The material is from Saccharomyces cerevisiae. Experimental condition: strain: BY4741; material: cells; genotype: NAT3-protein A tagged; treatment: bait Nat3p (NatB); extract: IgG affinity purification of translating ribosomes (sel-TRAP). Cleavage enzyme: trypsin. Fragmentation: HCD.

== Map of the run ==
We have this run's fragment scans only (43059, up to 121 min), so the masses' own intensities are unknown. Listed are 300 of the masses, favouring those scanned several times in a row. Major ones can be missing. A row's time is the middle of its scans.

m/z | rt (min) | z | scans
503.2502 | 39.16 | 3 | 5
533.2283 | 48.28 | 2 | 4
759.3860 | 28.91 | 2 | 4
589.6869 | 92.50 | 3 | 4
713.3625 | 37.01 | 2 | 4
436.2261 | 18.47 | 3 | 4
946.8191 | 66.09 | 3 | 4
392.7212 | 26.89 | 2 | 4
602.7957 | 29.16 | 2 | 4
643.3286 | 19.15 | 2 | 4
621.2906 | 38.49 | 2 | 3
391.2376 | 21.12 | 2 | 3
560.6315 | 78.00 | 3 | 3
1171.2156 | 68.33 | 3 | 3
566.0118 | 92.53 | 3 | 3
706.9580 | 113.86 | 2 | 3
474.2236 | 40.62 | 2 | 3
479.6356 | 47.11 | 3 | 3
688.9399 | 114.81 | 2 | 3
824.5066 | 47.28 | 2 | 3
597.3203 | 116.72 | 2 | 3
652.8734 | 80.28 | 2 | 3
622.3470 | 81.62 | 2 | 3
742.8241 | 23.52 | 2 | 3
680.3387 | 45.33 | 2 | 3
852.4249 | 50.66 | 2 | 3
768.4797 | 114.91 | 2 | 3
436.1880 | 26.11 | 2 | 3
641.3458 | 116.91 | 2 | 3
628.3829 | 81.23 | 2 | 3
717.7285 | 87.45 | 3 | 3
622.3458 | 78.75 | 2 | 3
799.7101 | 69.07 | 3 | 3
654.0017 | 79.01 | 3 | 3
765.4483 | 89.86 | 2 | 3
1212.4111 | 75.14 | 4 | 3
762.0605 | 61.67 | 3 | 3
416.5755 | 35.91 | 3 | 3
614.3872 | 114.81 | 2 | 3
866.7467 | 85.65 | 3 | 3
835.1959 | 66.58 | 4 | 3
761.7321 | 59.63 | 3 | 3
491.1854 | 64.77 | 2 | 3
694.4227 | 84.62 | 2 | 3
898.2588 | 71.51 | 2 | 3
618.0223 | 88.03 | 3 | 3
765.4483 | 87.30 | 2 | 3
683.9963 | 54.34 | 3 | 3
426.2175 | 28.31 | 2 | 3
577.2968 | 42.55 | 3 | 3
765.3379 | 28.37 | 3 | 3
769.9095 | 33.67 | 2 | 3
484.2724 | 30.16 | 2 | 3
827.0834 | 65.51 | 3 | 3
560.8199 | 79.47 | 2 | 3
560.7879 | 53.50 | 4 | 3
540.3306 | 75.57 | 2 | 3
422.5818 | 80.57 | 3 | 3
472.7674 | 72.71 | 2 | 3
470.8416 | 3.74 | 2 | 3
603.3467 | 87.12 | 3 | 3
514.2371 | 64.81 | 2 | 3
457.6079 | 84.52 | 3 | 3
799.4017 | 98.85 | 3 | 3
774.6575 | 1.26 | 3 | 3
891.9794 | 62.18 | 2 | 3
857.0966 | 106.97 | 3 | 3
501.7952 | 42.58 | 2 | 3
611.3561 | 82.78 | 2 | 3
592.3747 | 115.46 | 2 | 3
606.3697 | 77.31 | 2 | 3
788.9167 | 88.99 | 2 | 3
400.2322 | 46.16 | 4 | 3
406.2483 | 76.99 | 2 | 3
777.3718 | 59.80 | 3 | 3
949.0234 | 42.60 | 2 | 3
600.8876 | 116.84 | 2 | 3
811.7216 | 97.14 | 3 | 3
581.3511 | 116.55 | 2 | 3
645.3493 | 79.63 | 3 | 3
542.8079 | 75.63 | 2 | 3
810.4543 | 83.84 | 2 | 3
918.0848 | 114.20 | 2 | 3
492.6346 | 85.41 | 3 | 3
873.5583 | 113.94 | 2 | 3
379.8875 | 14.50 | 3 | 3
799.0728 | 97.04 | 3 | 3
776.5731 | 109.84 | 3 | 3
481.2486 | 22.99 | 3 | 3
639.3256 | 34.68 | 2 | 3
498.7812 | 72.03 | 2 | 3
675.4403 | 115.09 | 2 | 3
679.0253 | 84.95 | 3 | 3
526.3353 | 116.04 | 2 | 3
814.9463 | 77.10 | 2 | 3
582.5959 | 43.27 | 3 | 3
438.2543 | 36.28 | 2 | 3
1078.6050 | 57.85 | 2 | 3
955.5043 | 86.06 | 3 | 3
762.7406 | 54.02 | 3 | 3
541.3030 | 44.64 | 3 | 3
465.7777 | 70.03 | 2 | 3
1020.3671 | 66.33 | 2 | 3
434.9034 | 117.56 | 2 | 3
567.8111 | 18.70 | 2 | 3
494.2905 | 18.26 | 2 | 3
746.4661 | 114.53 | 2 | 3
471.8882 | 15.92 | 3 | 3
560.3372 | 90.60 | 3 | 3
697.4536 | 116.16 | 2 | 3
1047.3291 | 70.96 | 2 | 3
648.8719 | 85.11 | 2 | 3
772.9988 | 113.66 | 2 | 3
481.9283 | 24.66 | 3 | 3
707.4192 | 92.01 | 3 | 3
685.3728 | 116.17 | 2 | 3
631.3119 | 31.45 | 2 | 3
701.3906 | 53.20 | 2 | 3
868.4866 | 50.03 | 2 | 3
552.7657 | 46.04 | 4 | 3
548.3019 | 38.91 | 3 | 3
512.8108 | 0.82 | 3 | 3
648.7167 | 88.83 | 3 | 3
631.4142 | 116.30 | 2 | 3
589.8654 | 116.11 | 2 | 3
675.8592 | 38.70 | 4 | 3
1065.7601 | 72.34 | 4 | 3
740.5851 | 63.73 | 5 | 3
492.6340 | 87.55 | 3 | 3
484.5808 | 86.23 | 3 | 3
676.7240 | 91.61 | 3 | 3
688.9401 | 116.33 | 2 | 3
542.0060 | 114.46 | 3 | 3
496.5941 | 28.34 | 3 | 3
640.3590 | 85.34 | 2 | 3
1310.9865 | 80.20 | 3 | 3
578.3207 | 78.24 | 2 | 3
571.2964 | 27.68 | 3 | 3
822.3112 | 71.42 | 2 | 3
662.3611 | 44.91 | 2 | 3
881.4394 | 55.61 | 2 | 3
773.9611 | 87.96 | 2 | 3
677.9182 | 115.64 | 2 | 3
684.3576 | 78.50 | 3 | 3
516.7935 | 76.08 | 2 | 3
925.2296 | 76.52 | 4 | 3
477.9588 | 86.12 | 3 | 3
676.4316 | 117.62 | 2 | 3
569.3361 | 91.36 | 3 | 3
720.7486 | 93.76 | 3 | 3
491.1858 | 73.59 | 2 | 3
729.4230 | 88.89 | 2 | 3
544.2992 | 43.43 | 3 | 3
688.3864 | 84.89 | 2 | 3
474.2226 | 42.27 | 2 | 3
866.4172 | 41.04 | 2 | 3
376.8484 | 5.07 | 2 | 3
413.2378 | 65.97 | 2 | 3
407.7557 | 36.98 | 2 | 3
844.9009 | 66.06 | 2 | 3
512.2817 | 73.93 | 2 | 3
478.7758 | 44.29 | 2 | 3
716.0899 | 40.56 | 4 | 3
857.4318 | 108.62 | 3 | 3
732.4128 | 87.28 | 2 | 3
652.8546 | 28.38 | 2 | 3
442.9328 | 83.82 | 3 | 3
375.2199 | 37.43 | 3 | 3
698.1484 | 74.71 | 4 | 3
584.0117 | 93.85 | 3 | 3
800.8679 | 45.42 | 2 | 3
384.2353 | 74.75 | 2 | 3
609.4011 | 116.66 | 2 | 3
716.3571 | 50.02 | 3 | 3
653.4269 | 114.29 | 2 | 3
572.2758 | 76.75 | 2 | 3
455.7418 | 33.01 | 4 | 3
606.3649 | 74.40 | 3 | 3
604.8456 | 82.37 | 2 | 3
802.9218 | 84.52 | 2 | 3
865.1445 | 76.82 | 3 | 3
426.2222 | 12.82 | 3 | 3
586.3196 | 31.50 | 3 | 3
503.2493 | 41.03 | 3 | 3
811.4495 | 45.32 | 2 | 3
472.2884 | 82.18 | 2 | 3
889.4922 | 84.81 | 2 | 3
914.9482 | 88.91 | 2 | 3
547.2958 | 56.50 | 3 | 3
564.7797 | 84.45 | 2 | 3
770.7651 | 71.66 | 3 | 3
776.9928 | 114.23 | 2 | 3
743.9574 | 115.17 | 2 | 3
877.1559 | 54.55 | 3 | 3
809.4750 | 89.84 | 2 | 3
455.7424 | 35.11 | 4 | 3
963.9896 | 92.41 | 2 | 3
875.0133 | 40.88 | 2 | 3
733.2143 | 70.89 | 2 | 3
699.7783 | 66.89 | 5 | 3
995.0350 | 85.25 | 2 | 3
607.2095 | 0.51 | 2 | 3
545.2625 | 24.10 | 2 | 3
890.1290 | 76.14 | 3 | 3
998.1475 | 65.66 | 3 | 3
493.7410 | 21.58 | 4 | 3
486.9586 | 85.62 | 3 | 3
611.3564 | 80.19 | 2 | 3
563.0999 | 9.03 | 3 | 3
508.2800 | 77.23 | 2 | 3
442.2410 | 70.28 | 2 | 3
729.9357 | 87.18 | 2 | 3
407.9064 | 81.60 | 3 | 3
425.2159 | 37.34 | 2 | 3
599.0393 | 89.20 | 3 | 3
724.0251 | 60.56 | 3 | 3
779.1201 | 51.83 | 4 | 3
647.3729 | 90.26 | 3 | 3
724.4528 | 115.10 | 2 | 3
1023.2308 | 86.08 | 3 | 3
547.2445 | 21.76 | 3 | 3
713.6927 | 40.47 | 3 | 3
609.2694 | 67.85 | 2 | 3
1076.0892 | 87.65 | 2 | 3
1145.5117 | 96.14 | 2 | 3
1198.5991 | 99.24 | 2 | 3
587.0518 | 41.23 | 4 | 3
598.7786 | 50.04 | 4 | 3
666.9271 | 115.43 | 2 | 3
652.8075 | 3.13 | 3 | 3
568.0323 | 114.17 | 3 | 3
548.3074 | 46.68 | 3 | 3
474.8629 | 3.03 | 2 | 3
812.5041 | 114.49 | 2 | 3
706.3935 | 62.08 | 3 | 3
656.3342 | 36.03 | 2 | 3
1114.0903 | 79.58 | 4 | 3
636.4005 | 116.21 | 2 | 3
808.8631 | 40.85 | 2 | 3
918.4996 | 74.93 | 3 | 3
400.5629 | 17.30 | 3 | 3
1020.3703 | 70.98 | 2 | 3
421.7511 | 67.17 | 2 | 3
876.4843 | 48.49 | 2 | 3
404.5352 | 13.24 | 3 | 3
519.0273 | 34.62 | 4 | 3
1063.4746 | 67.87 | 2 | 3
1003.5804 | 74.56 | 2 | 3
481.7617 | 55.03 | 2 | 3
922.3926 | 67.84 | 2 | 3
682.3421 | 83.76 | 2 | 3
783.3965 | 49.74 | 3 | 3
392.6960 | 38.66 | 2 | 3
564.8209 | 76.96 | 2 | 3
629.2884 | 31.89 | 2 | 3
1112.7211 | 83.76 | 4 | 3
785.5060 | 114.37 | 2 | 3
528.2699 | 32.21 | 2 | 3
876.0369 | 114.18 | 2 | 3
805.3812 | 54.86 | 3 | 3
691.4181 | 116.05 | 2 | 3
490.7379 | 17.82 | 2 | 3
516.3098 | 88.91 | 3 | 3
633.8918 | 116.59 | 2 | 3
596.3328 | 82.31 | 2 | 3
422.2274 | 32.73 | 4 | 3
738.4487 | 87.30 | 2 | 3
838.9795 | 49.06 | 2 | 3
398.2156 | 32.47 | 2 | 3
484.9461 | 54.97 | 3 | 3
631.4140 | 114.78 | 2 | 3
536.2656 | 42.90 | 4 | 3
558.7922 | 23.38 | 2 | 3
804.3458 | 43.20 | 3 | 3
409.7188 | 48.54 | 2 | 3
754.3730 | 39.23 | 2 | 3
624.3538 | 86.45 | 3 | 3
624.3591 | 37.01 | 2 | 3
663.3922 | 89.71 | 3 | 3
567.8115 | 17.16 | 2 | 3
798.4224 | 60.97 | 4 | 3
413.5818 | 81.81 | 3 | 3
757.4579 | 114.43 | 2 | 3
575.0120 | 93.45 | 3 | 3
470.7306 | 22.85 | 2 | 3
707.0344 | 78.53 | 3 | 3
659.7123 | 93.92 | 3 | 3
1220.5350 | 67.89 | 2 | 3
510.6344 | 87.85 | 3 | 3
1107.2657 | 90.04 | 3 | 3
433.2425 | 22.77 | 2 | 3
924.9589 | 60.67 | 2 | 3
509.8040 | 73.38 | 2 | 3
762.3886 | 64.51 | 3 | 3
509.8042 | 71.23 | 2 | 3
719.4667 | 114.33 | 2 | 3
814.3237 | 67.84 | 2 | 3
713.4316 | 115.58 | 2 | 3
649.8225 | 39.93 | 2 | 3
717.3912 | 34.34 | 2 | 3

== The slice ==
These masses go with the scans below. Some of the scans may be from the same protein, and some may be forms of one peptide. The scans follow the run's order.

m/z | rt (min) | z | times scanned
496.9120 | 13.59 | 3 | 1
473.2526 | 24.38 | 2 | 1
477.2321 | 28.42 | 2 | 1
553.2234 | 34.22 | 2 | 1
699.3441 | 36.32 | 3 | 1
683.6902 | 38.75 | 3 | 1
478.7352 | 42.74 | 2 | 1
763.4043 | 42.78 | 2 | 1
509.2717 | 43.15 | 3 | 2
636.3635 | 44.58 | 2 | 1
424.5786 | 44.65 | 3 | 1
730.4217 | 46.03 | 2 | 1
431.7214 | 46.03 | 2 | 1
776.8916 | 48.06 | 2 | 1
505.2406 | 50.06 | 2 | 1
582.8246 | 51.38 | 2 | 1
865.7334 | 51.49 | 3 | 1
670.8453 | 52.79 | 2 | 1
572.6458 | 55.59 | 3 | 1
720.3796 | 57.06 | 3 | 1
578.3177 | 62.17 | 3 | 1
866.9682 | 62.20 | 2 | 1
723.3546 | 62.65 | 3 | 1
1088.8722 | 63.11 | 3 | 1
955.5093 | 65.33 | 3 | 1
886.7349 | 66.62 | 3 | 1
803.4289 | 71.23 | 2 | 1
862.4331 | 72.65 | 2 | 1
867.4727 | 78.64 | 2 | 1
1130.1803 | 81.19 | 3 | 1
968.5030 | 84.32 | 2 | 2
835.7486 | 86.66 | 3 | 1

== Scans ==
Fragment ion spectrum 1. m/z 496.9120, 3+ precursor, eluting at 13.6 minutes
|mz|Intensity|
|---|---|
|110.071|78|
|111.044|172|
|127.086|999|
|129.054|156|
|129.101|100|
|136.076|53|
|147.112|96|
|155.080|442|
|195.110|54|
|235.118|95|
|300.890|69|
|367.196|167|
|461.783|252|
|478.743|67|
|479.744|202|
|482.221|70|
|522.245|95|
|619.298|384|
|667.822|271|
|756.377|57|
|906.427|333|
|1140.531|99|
Peaks accounted for: 147.11 y1 +K; 367.20 y3 +GY; 482.22 y4 +N(deam); 906.43 y8; 522.25 y9++ +H; 1140.53 y10 +P; 619.30 y11++ +P; 667.82 y12++ +P; 155.08 b2 +GP; 129.10 y1-H2O; 127.09 a2; 195.11 int. PP; 235.12 int. PH; 110.07 imm. H; 136.08 imm. Y
Peptide candidates:
* GPPPPHPQQAN(deam)GYK (very high, 98%)

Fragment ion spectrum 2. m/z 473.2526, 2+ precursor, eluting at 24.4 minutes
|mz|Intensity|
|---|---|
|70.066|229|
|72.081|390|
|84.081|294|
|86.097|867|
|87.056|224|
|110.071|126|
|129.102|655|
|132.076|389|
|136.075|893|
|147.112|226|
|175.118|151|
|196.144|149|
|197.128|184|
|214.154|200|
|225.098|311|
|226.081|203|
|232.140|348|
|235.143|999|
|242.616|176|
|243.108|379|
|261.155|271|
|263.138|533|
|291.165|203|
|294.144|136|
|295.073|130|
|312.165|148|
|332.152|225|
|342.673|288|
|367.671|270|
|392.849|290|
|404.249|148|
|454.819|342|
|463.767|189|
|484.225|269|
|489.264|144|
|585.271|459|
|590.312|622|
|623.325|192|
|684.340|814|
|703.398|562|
Peaks accounted for: 147.11 y1 +K; 291.17 y3 +SG; 404.25 y4 +L; 590.31 y6 +AD; 703.40 y7 +I; 243.11 b2 +NQ; 129.10 y1-H2O; 225.10 b2-H2O; 226.08 b2-NH3; 87.06 a1; 84.08 imm. K-NH3; 86.10 imm. L/I
Peptide candidates:
* NQIADLSGK (very high, 99%)

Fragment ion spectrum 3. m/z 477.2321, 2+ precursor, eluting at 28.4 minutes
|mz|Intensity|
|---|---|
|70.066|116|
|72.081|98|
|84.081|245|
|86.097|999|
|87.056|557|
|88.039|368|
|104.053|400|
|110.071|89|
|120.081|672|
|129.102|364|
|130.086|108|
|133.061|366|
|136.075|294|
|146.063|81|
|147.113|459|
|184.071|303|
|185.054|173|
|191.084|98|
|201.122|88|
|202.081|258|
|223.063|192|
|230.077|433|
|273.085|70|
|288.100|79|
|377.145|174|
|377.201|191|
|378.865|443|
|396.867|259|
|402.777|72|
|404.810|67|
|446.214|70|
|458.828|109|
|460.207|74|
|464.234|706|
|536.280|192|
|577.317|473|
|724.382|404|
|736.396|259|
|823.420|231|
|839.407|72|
Peaks accounted for: 147.11 y1 +K; 377.20 y3 +TE; 464.23 y4 +S; 577.32 y5 +L; 724.38 y6 +F; 839.41 y7 +D; 230.08 b2 +ND; 377.15 b3 +F; 129.10 y1-H2O; 130.09 y1-NH3; 87.06 a1; 202.08 a2; 201.12 int. LS; 84.08 imm. K-NH3; 86.10 imm. L/I; 88.04 imm. D; 120.08 imm. F
Peptide candidates:
* NDFLSTEK (very high, 99%)

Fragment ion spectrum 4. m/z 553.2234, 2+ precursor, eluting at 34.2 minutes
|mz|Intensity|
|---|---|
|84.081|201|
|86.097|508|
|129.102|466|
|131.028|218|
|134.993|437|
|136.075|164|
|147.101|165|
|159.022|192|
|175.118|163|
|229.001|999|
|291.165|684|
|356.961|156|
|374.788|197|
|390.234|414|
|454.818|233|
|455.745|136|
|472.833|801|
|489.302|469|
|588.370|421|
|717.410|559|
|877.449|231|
Peaks accounted for: nothing assigned
Peptide candidates: no confident match

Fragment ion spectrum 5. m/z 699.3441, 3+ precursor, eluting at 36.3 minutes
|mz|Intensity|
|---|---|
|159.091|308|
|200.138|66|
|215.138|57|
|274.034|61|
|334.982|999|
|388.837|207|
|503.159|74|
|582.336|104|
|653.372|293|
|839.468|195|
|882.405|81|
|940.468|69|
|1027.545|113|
Peaks accounted for: 582.34 y5; 653.37 y6 +A; 839.47 y7 +W; 1027.55 y9 +ST; 940.47 b8; 159.09 imm. W
Peptide candidates:
* VDEAKPNWESTWAVQHAK (high, 90%)

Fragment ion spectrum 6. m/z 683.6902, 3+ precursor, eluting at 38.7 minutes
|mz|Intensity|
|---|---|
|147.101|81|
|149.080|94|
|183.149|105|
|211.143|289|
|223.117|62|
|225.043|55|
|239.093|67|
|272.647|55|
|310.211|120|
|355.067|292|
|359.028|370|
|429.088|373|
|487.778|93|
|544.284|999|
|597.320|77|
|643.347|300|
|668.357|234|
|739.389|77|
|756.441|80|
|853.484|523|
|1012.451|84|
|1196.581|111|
Peaks accounted for: 544.28 y5; 272.65 y5++; 643.35 y6 +V; 756.44 y7 +L; 853.48 y8 +P; 1012.45 b9; 1196.58 b11 +IA; 183.15 int. PL-CO; 211.14 int. PL; 310.21 int. PLV; 668.36 int. PKEEIA
Peptide candidates:
* AEEQAPKEEIAPLVPSANR (high, 90%)

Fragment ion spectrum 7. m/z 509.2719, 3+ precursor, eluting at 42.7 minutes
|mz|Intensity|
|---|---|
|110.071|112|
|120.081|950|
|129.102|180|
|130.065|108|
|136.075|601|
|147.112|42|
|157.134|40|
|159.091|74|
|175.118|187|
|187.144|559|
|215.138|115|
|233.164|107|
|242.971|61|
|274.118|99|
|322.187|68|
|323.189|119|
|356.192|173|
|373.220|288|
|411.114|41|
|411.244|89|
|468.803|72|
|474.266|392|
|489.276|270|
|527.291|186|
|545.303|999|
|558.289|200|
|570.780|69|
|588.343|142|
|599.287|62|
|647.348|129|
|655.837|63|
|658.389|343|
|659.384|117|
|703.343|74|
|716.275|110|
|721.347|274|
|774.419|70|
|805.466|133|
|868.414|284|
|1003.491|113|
Peaks accounted for: 175.12 y1 +R; 373.22 y3 +PT; 474.27 y4 +T; 545.30 y5 +A; 658.39 y6 +I; 805.47 y7 +F; 558.29 b5; 721.35 b6 +Y; 868.41 b7 +F; 356.19 y3-NH3; 527.29 y5-H2O; 703.34 b6-H2O; 120.08 imm. F; 136.08 imm. Y
Peptide candidates:
* NKDSLYFIATPTR (very high, 99%)

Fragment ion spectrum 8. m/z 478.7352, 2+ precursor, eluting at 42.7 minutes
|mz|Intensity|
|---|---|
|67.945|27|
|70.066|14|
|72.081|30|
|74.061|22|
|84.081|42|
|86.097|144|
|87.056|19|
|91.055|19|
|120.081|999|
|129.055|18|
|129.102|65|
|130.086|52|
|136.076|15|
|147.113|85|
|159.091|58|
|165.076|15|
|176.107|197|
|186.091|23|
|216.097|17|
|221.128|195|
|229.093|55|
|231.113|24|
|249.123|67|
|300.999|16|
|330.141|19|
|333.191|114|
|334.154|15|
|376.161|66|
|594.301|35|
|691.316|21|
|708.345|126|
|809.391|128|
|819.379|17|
Peaks accounted for: 147.11 y1 +K; 333.19 y2 +W; 594.30 y4 +NF; 708.35 y5 +N; 809.39 y6 +T; 249.12 b2 +FT; 129.10 y1-H2O; 130.09 y1-NH3; 691.32 y5-NH3; 231.11 b2-H2O; 221.13 a2; 216.10 int. TN; 229.09 int. NN; 330.14 int. TNN; 334.15 int. FW; 376.16 int. NNF; 74.06 imm. T; 84.08 imm. K-NH3; 87.06 imm. N; 120.08 imm. F; 159.09 imm. W
Peptide candidates:
* FTNNFWK (very high, 99%)

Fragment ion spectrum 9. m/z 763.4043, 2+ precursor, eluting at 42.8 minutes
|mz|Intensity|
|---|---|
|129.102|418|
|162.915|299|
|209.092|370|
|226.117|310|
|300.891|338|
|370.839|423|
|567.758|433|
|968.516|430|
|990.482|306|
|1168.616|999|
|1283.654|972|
Peaks accounted for: 968.52 y8; 1168.62 y10 +SL; 1283.65 y11 +D; 226.12 b2-NH3
Peptide candidates:
* NKDSLYFIATPTR (high, 90%)

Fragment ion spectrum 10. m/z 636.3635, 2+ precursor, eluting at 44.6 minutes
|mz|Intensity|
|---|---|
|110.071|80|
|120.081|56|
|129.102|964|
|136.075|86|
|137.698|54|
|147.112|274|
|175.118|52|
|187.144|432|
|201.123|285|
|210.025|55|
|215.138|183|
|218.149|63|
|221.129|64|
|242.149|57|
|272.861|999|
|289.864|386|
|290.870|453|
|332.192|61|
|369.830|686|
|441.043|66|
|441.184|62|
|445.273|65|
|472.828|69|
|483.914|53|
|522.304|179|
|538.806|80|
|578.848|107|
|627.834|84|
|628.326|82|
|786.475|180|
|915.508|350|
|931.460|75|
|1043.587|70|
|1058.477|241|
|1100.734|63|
Peaks accounted for: 147.11 y1 +K; 218.15 y2 +A; 332.19 y3 +N; 445.27 y4 +L; 786.48 y7 +DII; 915.51 y8 +E; 522.30 y9++ +K; 578.85 y10++ +L; 129.10 y1-H2O; 201.12 a2
Peptide candidates:
* DLKEDIILNAK (very high, 99%)

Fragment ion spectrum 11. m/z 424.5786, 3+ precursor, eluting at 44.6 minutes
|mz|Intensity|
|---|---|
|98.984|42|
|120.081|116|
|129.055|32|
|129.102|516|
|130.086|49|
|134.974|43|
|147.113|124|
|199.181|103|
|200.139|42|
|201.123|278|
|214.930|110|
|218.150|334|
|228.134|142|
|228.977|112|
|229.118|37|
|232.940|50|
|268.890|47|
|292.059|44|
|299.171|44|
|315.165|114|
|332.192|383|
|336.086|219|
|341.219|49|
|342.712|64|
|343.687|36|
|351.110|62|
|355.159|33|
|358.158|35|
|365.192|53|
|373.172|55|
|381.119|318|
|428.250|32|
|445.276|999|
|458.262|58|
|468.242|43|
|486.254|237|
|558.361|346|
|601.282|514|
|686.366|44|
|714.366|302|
The same neutral mass as scan 10, in a different charge state and at about the same time. The peaks in common include that scan's y1, y2, y3 and y4.
Peaks accounted for: 147.11 y1 +K; 218.15 y2 +A; 332.19 y3 +N; 445.28 y4 +L; 558.36 y5 +I; 458.26 y8++ +EDI; 229.12 b2 +DL; 486.25 b4 +KE; 601.28 b5 +D; 714.37 b6 +I; 129.10 y1-H2O; 130.09 y1-NH3; 200.14 y2-H2O; 315.17 y3-NH3; 428.25 y4-NH3; 468.24 b4-H2O; 201.12 a2; 228.13 int. LN; 299.17 int. LNA; 341.22 int. ILN; 355.16 int. KED-H2O; 358.16 int. EDI; 373.17 int. KED
Peptide candidates:
* DLKEDIILNAK (very high, 99%)

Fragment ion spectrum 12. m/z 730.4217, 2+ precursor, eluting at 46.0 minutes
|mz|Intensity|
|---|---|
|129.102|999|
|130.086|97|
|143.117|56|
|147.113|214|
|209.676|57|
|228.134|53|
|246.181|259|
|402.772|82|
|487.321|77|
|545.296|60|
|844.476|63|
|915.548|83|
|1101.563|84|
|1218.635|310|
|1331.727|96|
Peaks accounted for: 147.11 y1 +K; 246.18 y2 +V; 487.32 y4 +QI; 915.55 y8; 1218.64 y11 +SSE; 1331.73 y12 +L; 545.30 b5; 844.48 b8 +SVI; 1101.56 b10 +EQ; 129.10 y1-H2O; 130.09 y1-NH3
Peptide candidates:
* KLSSESVIEQIVK (very high, 99%)

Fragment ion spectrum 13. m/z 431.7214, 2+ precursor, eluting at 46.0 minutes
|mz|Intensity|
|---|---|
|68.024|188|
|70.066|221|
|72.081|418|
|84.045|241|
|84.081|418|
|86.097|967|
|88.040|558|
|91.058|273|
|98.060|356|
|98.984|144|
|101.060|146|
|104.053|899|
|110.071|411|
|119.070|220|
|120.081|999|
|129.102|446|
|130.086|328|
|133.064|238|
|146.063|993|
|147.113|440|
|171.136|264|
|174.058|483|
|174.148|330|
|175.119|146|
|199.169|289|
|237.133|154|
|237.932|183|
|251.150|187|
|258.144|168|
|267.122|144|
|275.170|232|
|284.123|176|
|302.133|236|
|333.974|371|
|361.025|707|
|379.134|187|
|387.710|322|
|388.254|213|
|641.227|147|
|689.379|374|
Peaks accounted for: 147.11 y1 +K; 275.17 y2 +Q; 388.25 y3 +I; 689.38 y6 +DSV; 174.06 b1 +(ac)-M; 129.10 y1-H2O; 130.09 y1-NH3; 258.14 y2-NH3; 146.06 a1; 284.12 int. DSV-H2O; 302.13 int. DSV; 72.08 imm. V; 84.05 imm. Q-NH3; 84.08 imm. K-NH3; 86.10 imm. L/I; 88.04 imm. D; 104.05 imm. M
Peptide candidates:
* (ac)-MDSVIQK (very high, 98%)

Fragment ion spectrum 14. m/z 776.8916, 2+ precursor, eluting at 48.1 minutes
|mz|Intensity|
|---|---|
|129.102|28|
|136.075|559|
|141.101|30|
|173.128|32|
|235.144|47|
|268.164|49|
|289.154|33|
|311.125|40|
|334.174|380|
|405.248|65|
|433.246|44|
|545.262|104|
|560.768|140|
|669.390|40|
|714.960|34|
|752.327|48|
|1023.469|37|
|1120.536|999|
Peaks accounted for: 752.33 y6; 1023.47 y9 +GLT; 1120.54 y10 +P; 560.77 y10++; 334.17 b3 +IGY; 433.25 b4 +V; 405.25 a4; 268.16 int. PGL; 136.08 imm. Y
Peptide candidates:
* IGYVPGLTNNEYGR (high, 90%)

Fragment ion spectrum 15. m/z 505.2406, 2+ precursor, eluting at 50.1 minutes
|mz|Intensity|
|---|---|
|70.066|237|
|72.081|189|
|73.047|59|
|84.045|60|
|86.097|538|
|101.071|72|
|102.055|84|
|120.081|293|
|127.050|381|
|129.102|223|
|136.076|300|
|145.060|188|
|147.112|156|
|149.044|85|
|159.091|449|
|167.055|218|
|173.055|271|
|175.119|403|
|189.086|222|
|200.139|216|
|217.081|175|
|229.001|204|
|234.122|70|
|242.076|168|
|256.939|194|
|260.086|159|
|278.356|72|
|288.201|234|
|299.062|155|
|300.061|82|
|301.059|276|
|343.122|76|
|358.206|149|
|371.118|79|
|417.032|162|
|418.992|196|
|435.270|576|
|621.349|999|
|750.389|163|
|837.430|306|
Peaks accounted for: 175.12 y1 +R; 288.20 y2 +I; 435.27 y3 +F; 621.35 y4 +W; 750.39 y5 +E; 837.43 y6 +S; 173.06 b2 +GD; 260.09 b3 +S; 242.08 b3-H2O; 371.12 b4-H2O; 145.06 a2; 189.09 int. SE-CO; 217.08 int. SE; 84.05 imm. E-H2O; 86.10 imm. L/I; 102.06 imm. E; 120.08 imm. F; 159.09 imm. W
Peptide candidates:
* GDSEWFIR (very high, 99%)

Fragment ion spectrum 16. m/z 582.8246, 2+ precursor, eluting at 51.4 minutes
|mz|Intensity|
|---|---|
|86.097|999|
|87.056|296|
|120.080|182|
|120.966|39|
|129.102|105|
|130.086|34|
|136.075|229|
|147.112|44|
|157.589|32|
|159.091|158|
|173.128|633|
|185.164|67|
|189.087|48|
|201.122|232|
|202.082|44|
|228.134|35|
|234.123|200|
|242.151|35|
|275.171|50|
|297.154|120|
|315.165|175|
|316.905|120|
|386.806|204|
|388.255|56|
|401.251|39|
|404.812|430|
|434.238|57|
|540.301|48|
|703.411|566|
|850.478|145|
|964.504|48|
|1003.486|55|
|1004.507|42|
Peaks accounted for: 147.11 y1 +K; 275.17 y2 +Q; 388.26 y3 +I; 703.41 y6 +PAF; 850.48 y7 +F; 201.12 b2 +LS; 315.17 b3 +N; 129.10 y1-H2O; 130.09 y1-NH3; 297.15 b3-H2O; 173.13 a2; 202.08 int. SN; 242.15 int. IQ; 86.10 imm. L/I; 87.06 imm. N; 120.08 imm. F
Peptide candidates:
* LSNFPAFIQK (very high, 99%)

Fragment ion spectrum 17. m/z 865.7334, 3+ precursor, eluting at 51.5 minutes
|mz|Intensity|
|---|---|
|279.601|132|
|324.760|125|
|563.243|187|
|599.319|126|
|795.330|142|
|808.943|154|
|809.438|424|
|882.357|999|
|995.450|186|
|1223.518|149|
Peaks accounted for: 563.24 y5; 795.33 y7 +TM; 882.36 y8 +S; 995.45 y9 +I; 1223.52 y11 +NN
Peptide candidates:
* LGTPSEDTVSAAATANNISTMGDESR (low, 60%)

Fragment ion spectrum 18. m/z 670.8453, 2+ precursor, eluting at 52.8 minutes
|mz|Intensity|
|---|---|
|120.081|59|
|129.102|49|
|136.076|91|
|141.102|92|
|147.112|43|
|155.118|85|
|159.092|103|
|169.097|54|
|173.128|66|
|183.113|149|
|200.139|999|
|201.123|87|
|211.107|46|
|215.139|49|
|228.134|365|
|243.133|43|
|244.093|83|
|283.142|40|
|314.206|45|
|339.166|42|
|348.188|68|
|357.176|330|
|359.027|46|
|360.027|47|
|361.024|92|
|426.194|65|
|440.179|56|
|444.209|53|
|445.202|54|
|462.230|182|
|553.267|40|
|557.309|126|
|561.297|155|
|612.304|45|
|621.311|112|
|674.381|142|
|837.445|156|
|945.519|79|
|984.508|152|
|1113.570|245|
Peaks accounted for: 147.11 y1 +K; 348.19 y3 +NS; 462.23 y4 +N; 561.30 y5 +V; 674.38 y6 +L; 837.45 y7 +Y; 984.51 y8 +F; 228.13 b2 +NI; 357.18 b3 +E; 129.10 y1-H2O; 445.20 y4-NH3; 211.11 b2-NH3; 339.17 b3-H2O; 200.14 a2; 215.14 int. IE-CO; 243.13 int. IE; 440.18 int. EFY; 553.27 int. IEFY; 120.08 imm. F; 136.08 imm. Y
Peptide candidates:
* NIEFYLVNNSK (very high, 99%)

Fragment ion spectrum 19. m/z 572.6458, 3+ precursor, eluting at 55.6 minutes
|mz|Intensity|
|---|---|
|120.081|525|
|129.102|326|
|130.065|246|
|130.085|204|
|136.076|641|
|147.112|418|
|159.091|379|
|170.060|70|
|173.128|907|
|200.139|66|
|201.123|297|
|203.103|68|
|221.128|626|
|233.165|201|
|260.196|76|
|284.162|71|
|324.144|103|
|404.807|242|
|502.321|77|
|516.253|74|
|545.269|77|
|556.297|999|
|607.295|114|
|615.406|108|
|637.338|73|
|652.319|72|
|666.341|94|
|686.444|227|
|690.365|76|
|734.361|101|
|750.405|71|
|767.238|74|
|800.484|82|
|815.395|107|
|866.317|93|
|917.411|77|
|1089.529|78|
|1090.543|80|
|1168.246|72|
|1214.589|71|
Peaks accounted for: 147.11 y1 +K; 260.20 y2 +L; 502.32 y4 +EI; 615.41 y5 +I; 686.44 y6 +A; 800.48 y7 +N; 324.14 b2 +WH; 652.32 b5 +NIT; 1214.59 b10; 129.10 y1-H2O; 130.09 y1-NH3; 136.08 imm. Y; 159.09 imm. W
Peptide candidates:
* WHNITYTNAIEILK (high, 90%)

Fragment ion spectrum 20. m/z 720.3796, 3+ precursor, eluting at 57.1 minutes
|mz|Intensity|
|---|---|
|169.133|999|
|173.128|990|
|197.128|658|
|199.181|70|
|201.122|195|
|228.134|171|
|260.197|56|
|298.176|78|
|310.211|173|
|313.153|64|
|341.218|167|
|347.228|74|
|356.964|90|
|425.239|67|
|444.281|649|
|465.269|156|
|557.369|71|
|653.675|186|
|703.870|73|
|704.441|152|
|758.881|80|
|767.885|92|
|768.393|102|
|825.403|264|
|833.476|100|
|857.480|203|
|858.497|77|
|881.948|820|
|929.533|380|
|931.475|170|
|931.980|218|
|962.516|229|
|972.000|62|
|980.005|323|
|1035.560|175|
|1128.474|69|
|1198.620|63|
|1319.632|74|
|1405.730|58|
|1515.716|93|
Peaks accounted for: 260.20 y2 +LK; 347.23 y3 +S; 444.28 y4 +P; 557.37 y5 +L; 833.48 y7 +EF; 962.52 y8 +E; 1405.73 y12; 767.89 y13++ +E; 825.40 y14++ +D; 881.95 y15++ +I; 931.48 y16++ +V; 980.01 y17++ +P; 653.68 y17+++; 201.12 b2 +SL; 298.18 b3 +P; 758.88 y13-H2O++; 173.13 a2; 169.13 int. PV-CO; 197.13 int. PV; 310.21 int. LPV; 425.24 int. PVID; 768.39 y13++ 13C; 931.98 y16++ 13C
Peptide candidates:
* SLPVIDESNNKEEFLPSLK (very high, 99%)

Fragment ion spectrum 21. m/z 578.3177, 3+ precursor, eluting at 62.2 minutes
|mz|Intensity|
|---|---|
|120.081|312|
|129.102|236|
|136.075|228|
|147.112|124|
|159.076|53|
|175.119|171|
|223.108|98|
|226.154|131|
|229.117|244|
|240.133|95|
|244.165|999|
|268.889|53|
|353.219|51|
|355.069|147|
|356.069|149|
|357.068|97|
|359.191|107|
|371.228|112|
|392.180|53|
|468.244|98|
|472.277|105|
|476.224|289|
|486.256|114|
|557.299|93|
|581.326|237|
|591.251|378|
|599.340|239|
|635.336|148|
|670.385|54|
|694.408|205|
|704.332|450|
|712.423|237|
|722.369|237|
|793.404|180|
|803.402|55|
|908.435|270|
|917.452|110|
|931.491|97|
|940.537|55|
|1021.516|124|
Peaks accounted for: 147.11 y1 +K; 244.17 y2 +P; 359.19 y3 +D; 472.28 y4 +L; 635.34 y5 +Y; 722.37 y6 +S; 793.40 y7 +A; 908.44 y8 +D; 1021.52 y9 +L; 371.23 b3 +EKL; 486.26 b4 +D; 599.34 b5 +I; 712.42 b6 +I; 940.54 b8 +LD; 129.10 y1-H2O; 226.15 y2-H2O; 240.13 b2-H2O; 353.22 b3-H2O; 468.24 b4-H2O; 581.33 b5-H2O; 694.41 b6-H2O; 159.08 int. AS; 229.12 int. LD; 392.18 int. YLD; 136.08 imm. Y
Peptide candidates:
* EKLDIILDASYLDPK (very high, 99%)

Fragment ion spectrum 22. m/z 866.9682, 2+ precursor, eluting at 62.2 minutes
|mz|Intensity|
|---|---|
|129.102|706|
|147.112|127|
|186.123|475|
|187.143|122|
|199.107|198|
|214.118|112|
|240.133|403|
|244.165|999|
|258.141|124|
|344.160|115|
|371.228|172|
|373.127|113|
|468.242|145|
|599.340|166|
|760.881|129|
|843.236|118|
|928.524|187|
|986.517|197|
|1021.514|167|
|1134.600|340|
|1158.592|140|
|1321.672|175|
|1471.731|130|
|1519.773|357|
The same neutral mass as scan 21, in a different charge state and at about the same time. The peaks in common include that scan's b3, b5, y1, y2 and y9.
Peaks accounted for: 147.11 y1 +K; 244.17 y2 +P; 1021.51 y9; 1134.60 y10 +I; 258.14 b2 +EK; 371.23 b3 +L; 599.34 b5 +DI; 129.10 y1-H2O; 240.13 b2-H2O; 468.24 b4-H2O
Peptide candidates:
* EKLDIILDASYLDPK (high, 90%)

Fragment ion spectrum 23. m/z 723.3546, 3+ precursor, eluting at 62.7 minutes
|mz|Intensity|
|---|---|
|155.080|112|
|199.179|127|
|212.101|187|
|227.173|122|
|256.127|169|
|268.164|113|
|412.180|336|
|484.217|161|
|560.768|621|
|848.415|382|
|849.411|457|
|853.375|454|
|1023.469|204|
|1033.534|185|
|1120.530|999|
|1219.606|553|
Compared with scan 14, the neutral mass is about 615.27 Da heavier. Shared peaks include that scan's y9, y10 and y10++.
Peaks accounted for: 853.38 y7; 1023.47 y9 +GL; 1120.53 y10 +P; 560.77 y10++; 1219.61 y11 +V; 256.13 b3-H2O; 484.22 b5-H2O; 155.08 int. PG; 212.10 int. PN; 268.16 int. PGL
Peptide candidates:
* SSVMPNIGYVPGLTNNEYGR (low, 60%)

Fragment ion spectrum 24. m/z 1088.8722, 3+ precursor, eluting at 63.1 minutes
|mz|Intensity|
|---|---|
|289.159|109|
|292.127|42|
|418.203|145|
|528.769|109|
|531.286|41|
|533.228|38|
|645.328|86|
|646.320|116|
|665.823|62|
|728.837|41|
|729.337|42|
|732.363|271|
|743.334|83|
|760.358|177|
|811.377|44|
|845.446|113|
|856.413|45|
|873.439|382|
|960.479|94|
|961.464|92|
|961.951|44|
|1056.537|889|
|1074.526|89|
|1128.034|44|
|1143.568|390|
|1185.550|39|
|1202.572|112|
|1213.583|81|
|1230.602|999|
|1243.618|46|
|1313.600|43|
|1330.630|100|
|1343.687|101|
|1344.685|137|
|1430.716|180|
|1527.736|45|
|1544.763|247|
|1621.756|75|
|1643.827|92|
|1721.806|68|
Peaks accounted for: 289.16 y2 +NR; 418.20 y3 +E; 531.29 y4 +L; 645.33 y5 +N; 732.36 y6 +S; 845.45 y7 +L; 1056.54 y9 +PN; 528.77 y9++; 1143.57 y10 +S; 1230.60 y11 +S; 1343.69 y12 +I; 1430.72 y13 +S; 1544.76 y14 +N; 1643.83 y15 +V; 1527.74 y28++; 646.32 b6; 760.36 b7 +N; 873.44 b8 +I; 960.48 b9 +S; 1074.53 b10 +N; 1202.57 b11 +Q; 1330.63 b12 +Q; 1621.76 b15 +SGF; 1213.58 y11-NH3; 743.33 b7-NH3; 856.41 b8-NH3; 1185.55 b11-NH3; 1313.60 b12-NH3; 292.13 int. SGF; 1344.69 y12 13C
Peptide candidates:
* IPSANYNISNQQSGFVNSISSPNLSNLENR (very high, 99%)

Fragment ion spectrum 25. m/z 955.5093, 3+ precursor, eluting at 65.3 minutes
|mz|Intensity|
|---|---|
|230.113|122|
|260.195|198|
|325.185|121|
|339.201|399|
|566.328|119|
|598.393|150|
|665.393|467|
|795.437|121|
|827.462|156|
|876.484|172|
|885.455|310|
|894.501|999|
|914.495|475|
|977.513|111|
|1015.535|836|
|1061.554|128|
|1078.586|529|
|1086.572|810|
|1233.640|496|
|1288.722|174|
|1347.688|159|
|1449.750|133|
Peaks accounted for: 260.20 y2 +IK; 598.39 y6; 827.46 y8 +DN; 914.50 y9 +S; 1015.54 y10 +T; 1086.57 y11 +A; 1233.64 y12 +F; 1347.69 y13 +N; 325.19 b3 +VPQ; 665.39 b6 +INI; 894.50 b8 +TQ; 1078.59 b10 +PS; 1288.72 b12 +PI; 885.46 y17-NH3++; 876.48 b8-H2O; 1061.55 b10-NH3; 230.11 int. TQ; 339.20 int. PQI; 566.33 int. PQINI
Peptide candidates:
* VPQINITQPSPIQTNFATSDNPAAVIK (very high, 98%)

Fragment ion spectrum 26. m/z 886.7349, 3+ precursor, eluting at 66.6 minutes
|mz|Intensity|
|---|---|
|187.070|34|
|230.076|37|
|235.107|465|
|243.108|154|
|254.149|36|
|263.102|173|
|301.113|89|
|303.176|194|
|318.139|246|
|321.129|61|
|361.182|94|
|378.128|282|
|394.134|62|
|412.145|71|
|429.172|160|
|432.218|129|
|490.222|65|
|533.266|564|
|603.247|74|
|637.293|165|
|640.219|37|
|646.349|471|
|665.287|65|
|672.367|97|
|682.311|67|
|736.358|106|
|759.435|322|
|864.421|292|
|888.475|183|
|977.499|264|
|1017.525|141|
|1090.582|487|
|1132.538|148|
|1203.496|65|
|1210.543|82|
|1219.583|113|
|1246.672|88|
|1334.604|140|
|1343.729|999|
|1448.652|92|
Peaks accounted for: 303.18 y2 +QR; 432.22 y3 +E; 533.27 y4 +T; 646.35 y5 +L; 759.44 y6 +L; 888.48 y7 +E; 1017.53 y8 +E; 1132.54 y9 +D; 1219.58 y10 +S; 1334.60 y11 +D; 1448.65 y12 +N; 263.10 b2 +DF; 378.13 b3 +D; 640.22 b5 +FD; 1210.54 b10; 235.11 a2; 230.08 int. ND
Peptide candidates:
* DFDFDKPMTLNDSDEELLTEQR (very high, 99%)

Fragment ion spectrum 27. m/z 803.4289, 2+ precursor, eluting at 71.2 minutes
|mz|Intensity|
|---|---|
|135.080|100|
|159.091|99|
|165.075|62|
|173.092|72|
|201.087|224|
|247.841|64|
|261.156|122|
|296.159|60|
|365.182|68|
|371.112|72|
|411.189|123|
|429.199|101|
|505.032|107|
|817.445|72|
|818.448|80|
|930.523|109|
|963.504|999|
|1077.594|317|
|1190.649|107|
Peaks accounted for: 261.16 y2 +NK; 817.45 y7; 930.52 y8 +L; 1077.59 y9 +F; 201.09 b2 +EA; 429.20 b4 +LD; 296.16 b3-H2O; 411.19 b4-H2O; 173.09 a2; 818.45 y7 13C
Peptide candidates:
* EALDVFLSENLINK selected as M+1 (high, 90%)

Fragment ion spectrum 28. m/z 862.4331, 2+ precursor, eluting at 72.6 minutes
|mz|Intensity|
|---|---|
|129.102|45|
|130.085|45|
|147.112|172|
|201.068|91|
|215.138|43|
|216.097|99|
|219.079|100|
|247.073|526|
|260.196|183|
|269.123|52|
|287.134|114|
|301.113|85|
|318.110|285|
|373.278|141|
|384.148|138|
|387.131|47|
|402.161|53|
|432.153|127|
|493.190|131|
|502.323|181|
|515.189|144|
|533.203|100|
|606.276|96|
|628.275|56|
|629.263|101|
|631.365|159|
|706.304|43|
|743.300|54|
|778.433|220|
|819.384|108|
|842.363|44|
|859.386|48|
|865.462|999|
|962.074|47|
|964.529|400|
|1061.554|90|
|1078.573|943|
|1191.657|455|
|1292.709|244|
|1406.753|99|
Peaks accounted for: 147.11 y1 +K; 260.20 y2 +L; 373.28 y3 +I; 502.32 y4 +E; 631.37 y5 +E; 778.43 y6 +F; 865.46 y7 +S; 964.53 y8 +V; 1078.57 y9 +N; 1191.66 y10 +L; 1292.71 y11 +T; 1406.75 y12 +N; 247.07 b2 +MD; 318.11 b3 +A; 432.15 b4 +N; 533.20 b5 +T; 859.39 b8 +LNV; 129.10 y1-H2O; 130.09 y1-NH3; 1061.55 y9-NH3; 515.19 b5-H2O; 628.28 b6-H2O; 629.26 b6-NH3; 743.30 b7-NH3; 842.36 b8-NH3; 219.08 a2; 215.14 int. TL; 216.10 int. NT; 269.12 int. ANT-H2O; 287.13 int. ANT; 301.11 int. DAN; 402.16 int. DANT; 493.19 int. SFEE
Peptide candidates:
* MDANTLNVSFEEILK (very high, 99%)

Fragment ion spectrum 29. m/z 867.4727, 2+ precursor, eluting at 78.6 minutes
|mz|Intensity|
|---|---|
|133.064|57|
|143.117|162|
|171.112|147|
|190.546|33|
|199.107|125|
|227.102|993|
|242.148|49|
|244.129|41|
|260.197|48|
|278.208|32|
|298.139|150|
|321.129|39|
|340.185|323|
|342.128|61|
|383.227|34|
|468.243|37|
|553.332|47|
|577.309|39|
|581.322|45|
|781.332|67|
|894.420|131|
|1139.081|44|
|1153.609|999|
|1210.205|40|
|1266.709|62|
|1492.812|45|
Peaks accounted for: 260.20 y2 +IK; 1153.61 y9; 577.31 y9++; 1266.71 y10 +I; 1492.81 y12 +PE; 171.11 b2 +GL; 242.15 b3 +A; 468.24 b5 +PE; 581.32 b6 +I; 143.12 a2; 553.33 a6; 199.11 int. PE-CO; 227.10 int. PE; 298.14 int. APE; 340.19 int. PEI; 342.13 int. PED; 781.33 int. PEDLYY
Peptide candidates:
* GLAPEIPEDLYYLIK (high, 90%)

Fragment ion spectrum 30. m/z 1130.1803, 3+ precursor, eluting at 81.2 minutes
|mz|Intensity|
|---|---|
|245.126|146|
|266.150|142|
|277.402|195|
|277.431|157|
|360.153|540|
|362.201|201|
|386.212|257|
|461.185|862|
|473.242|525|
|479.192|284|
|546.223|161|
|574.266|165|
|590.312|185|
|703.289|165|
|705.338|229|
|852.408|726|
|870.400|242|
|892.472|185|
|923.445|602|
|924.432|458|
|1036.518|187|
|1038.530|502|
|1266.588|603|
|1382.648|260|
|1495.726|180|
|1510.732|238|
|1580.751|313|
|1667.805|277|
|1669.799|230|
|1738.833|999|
Peaks accounted for: 362.20 y4; 590.31 y6 +LD; 705.34 y7 +D; 852.41 y8 +F; 923.45 y9 +A; 1036.52 y10 +L; 1266.59 y12 +DD; 1738.83 y16; 546.22 b5-H2O; 360.15 int. PFD; 703.29 int. PFDIDD
Peptide candidates:
* SYPSEFANQNQGGAQAPFDIDDLAFDLDGTGK (high, 90%)

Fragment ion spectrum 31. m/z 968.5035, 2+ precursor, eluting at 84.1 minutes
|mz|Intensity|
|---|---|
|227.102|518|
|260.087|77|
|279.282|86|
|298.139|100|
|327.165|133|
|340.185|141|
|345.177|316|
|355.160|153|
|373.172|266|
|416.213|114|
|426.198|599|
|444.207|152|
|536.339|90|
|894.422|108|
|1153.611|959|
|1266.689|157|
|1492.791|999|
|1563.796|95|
Peaks accounted for: nothing assigned
Peptide candidates: no reliable match

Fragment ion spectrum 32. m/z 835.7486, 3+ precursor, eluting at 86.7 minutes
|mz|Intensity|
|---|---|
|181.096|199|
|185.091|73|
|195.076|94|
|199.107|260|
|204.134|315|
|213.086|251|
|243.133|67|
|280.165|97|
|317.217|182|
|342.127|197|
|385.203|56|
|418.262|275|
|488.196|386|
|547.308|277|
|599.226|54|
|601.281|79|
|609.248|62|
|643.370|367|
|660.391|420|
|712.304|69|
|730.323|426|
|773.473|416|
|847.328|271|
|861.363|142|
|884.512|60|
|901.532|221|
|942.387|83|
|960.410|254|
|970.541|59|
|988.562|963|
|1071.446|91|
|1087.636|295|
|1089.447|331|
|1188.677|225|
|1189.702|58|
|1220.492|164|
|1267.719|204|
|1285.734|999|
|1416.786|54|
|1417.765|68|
Peaks accounted for: 204.13 y2 +GK; 317.22 y3 +L; 418.26 y4 +T; 547.31 y5 +E; 660.39 y6 +L; 773.47 y7 +L; 901.53 y8 +Q; 988.56 y9 +S; 1087.64 y10 +V; 1188.68 y11 +T; 1285.73 y12 +P; 643.37 y12++; 847.33 b8; 960.41 b9 +I; 1089.45 b10 +E; 1220.49 b11 +M; 884.51 y8-NH3; 970.54 y9-H2O; 1267.72 y12-H2O; 213.09 b2-H2O; 342.13 b3-H2O; 1071.45 b10-H2O; 181.10 int. PT-H2O; 185.09 int. PS; 199.11 int. PT; 243.13 int. IE; 488.20 int. PSTSD; 601.28 int. PSTSDI
Peptide candidates:
* ETEPSTSDIEMPTVSQLLETLGK (very high, 99%)

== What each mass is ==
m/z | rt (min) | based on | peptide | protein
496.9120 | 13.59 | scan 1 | GPPPPHPQQAN(deam)GYK | TIF4632
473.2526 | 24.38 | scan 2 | NQIADLSGK | ROX3
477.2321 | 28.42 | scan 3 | NDFLSTEK | CMS1
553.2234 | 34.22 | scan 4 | unknown | -
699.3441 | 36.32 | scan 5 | VDEAKPNWESTWAVQHAK | NOP8
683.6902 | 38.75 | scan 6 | AEEQAPKEEIAPLVPSANR | TIF4632
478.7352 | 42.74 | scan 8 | FTNNFWK | NOP8
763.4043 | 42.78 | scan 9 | NKDSLYFIATPTR | CMS1
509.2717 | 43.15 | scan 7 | NKDSLYFIATPTR | CMS1
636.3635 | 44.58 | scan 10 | DLKEDIILNAK | NOP8
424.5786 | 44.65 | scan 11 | DLKEDIILNAK | NOP8
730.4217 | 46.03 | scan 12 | KLSSESVIEQIVK | RPS13
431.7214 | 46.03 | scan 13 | (ac)-MDSVIQK | NOP8
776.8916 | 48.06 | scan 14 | IGYVPGLTNNEYGR | PAM1
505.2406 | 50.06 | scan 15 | GDSEWFIR | PAM1
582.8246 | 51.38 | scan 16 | LSNFPAFIQK | CMS1
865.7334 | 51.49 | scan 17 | LGTPSEDTVSAAATANNISTMGDESR (uncertain) | PAM1, if the peptide is right
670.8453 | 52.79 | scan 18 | NIEFYLVNNSK | PAM1
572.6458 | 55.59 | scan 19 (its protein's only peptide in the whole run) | WHNITYTNAIEILK | SLM5 (rests on one peptide)
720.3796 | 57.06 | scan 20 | SLPVIDESNNKEEFLPSLK | RIX1
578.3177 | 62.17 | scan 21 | EKLDIILDASYLDPK | CMS1
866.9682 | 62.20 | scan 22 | EKLDIILDASYLDPK | CMS1
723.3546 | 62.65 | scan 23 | SSVMPNIGYVPGLTNNEYGR (uncertain) | PAM1, if the peptide is right
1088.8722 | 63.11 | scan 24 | IPSANYNISNQQSGFVNSISSPNLSNLENR | PAM1
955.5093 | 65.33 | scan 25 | VPQINITQPSPIQTNFATSDNPAAVIK | PAM1
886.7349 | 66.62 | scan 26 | DFDFDKPMTLNDSDEELLTEQR | NOP8
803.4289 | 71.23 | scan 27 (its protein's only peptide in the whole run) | EALDVFLSENLINK selected as M+1 | REX3 (rests on one peptide)
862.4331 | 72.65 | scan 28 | MDANTLNVSFEEILK | EFG1
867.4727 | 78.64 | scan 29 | GLAPEIPEDLYYLIK | RPS13
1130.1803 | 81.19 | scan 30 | SYPSEFANQNQGGAQAPFDIDDLAFDLDGTGK | ROX3
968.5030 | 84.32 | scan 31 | unknown | -
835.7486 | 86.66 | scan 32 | ETEPSTSDIEMPTVSQLLETLGK | TIF4632

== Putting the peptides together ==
- Scans 1, 6 and 32: 3 peptides of Eukaryotic initiation factor 4F subunit p130 (TIF4632, P39936). These scans cover residues 6-19, 369-391 and 520-538 of its 914 residues.
- Scans 2 and 30: 2 peptides of Mediator of RNA polymerase II transcription subunit 19 (ROX3, P25046). These scans cover residues 66-74 and 148-179 of its 220 residues.
- Scans 3, 7, 9, 16, 21 and 22: 4 peptides of Protein CMS1 (CMS1, Q07897). These scans cover residues 134-141, 148-157, 217-229 and 245-259 of its 291 residues.
- Scans 5, 8, 10, 11, 13 and 26: 5 peptides of 60S ribosome subunit biogenesis protein NOP8 (NOP8, Q08287). These scans cover residues 1-7, 78-106, 185-191 and 256-277 of its 484 residues.
- Scans 12 and 29: 2 peptides of Small ribosomal subunit protein uS15 (RPS13, P05756). These scans cover residues 27-39 and 79-93 of its 151 residues.
- Scans 14, 15, 18, 24 and 25: 5 peptides of Protein PAM1 (PAM1, P37304). These scans cover residues 28-38, 345-352, 630-643, 692-721 and 758-784 of its 830 residues. Scans 17 and 23 may belong here too.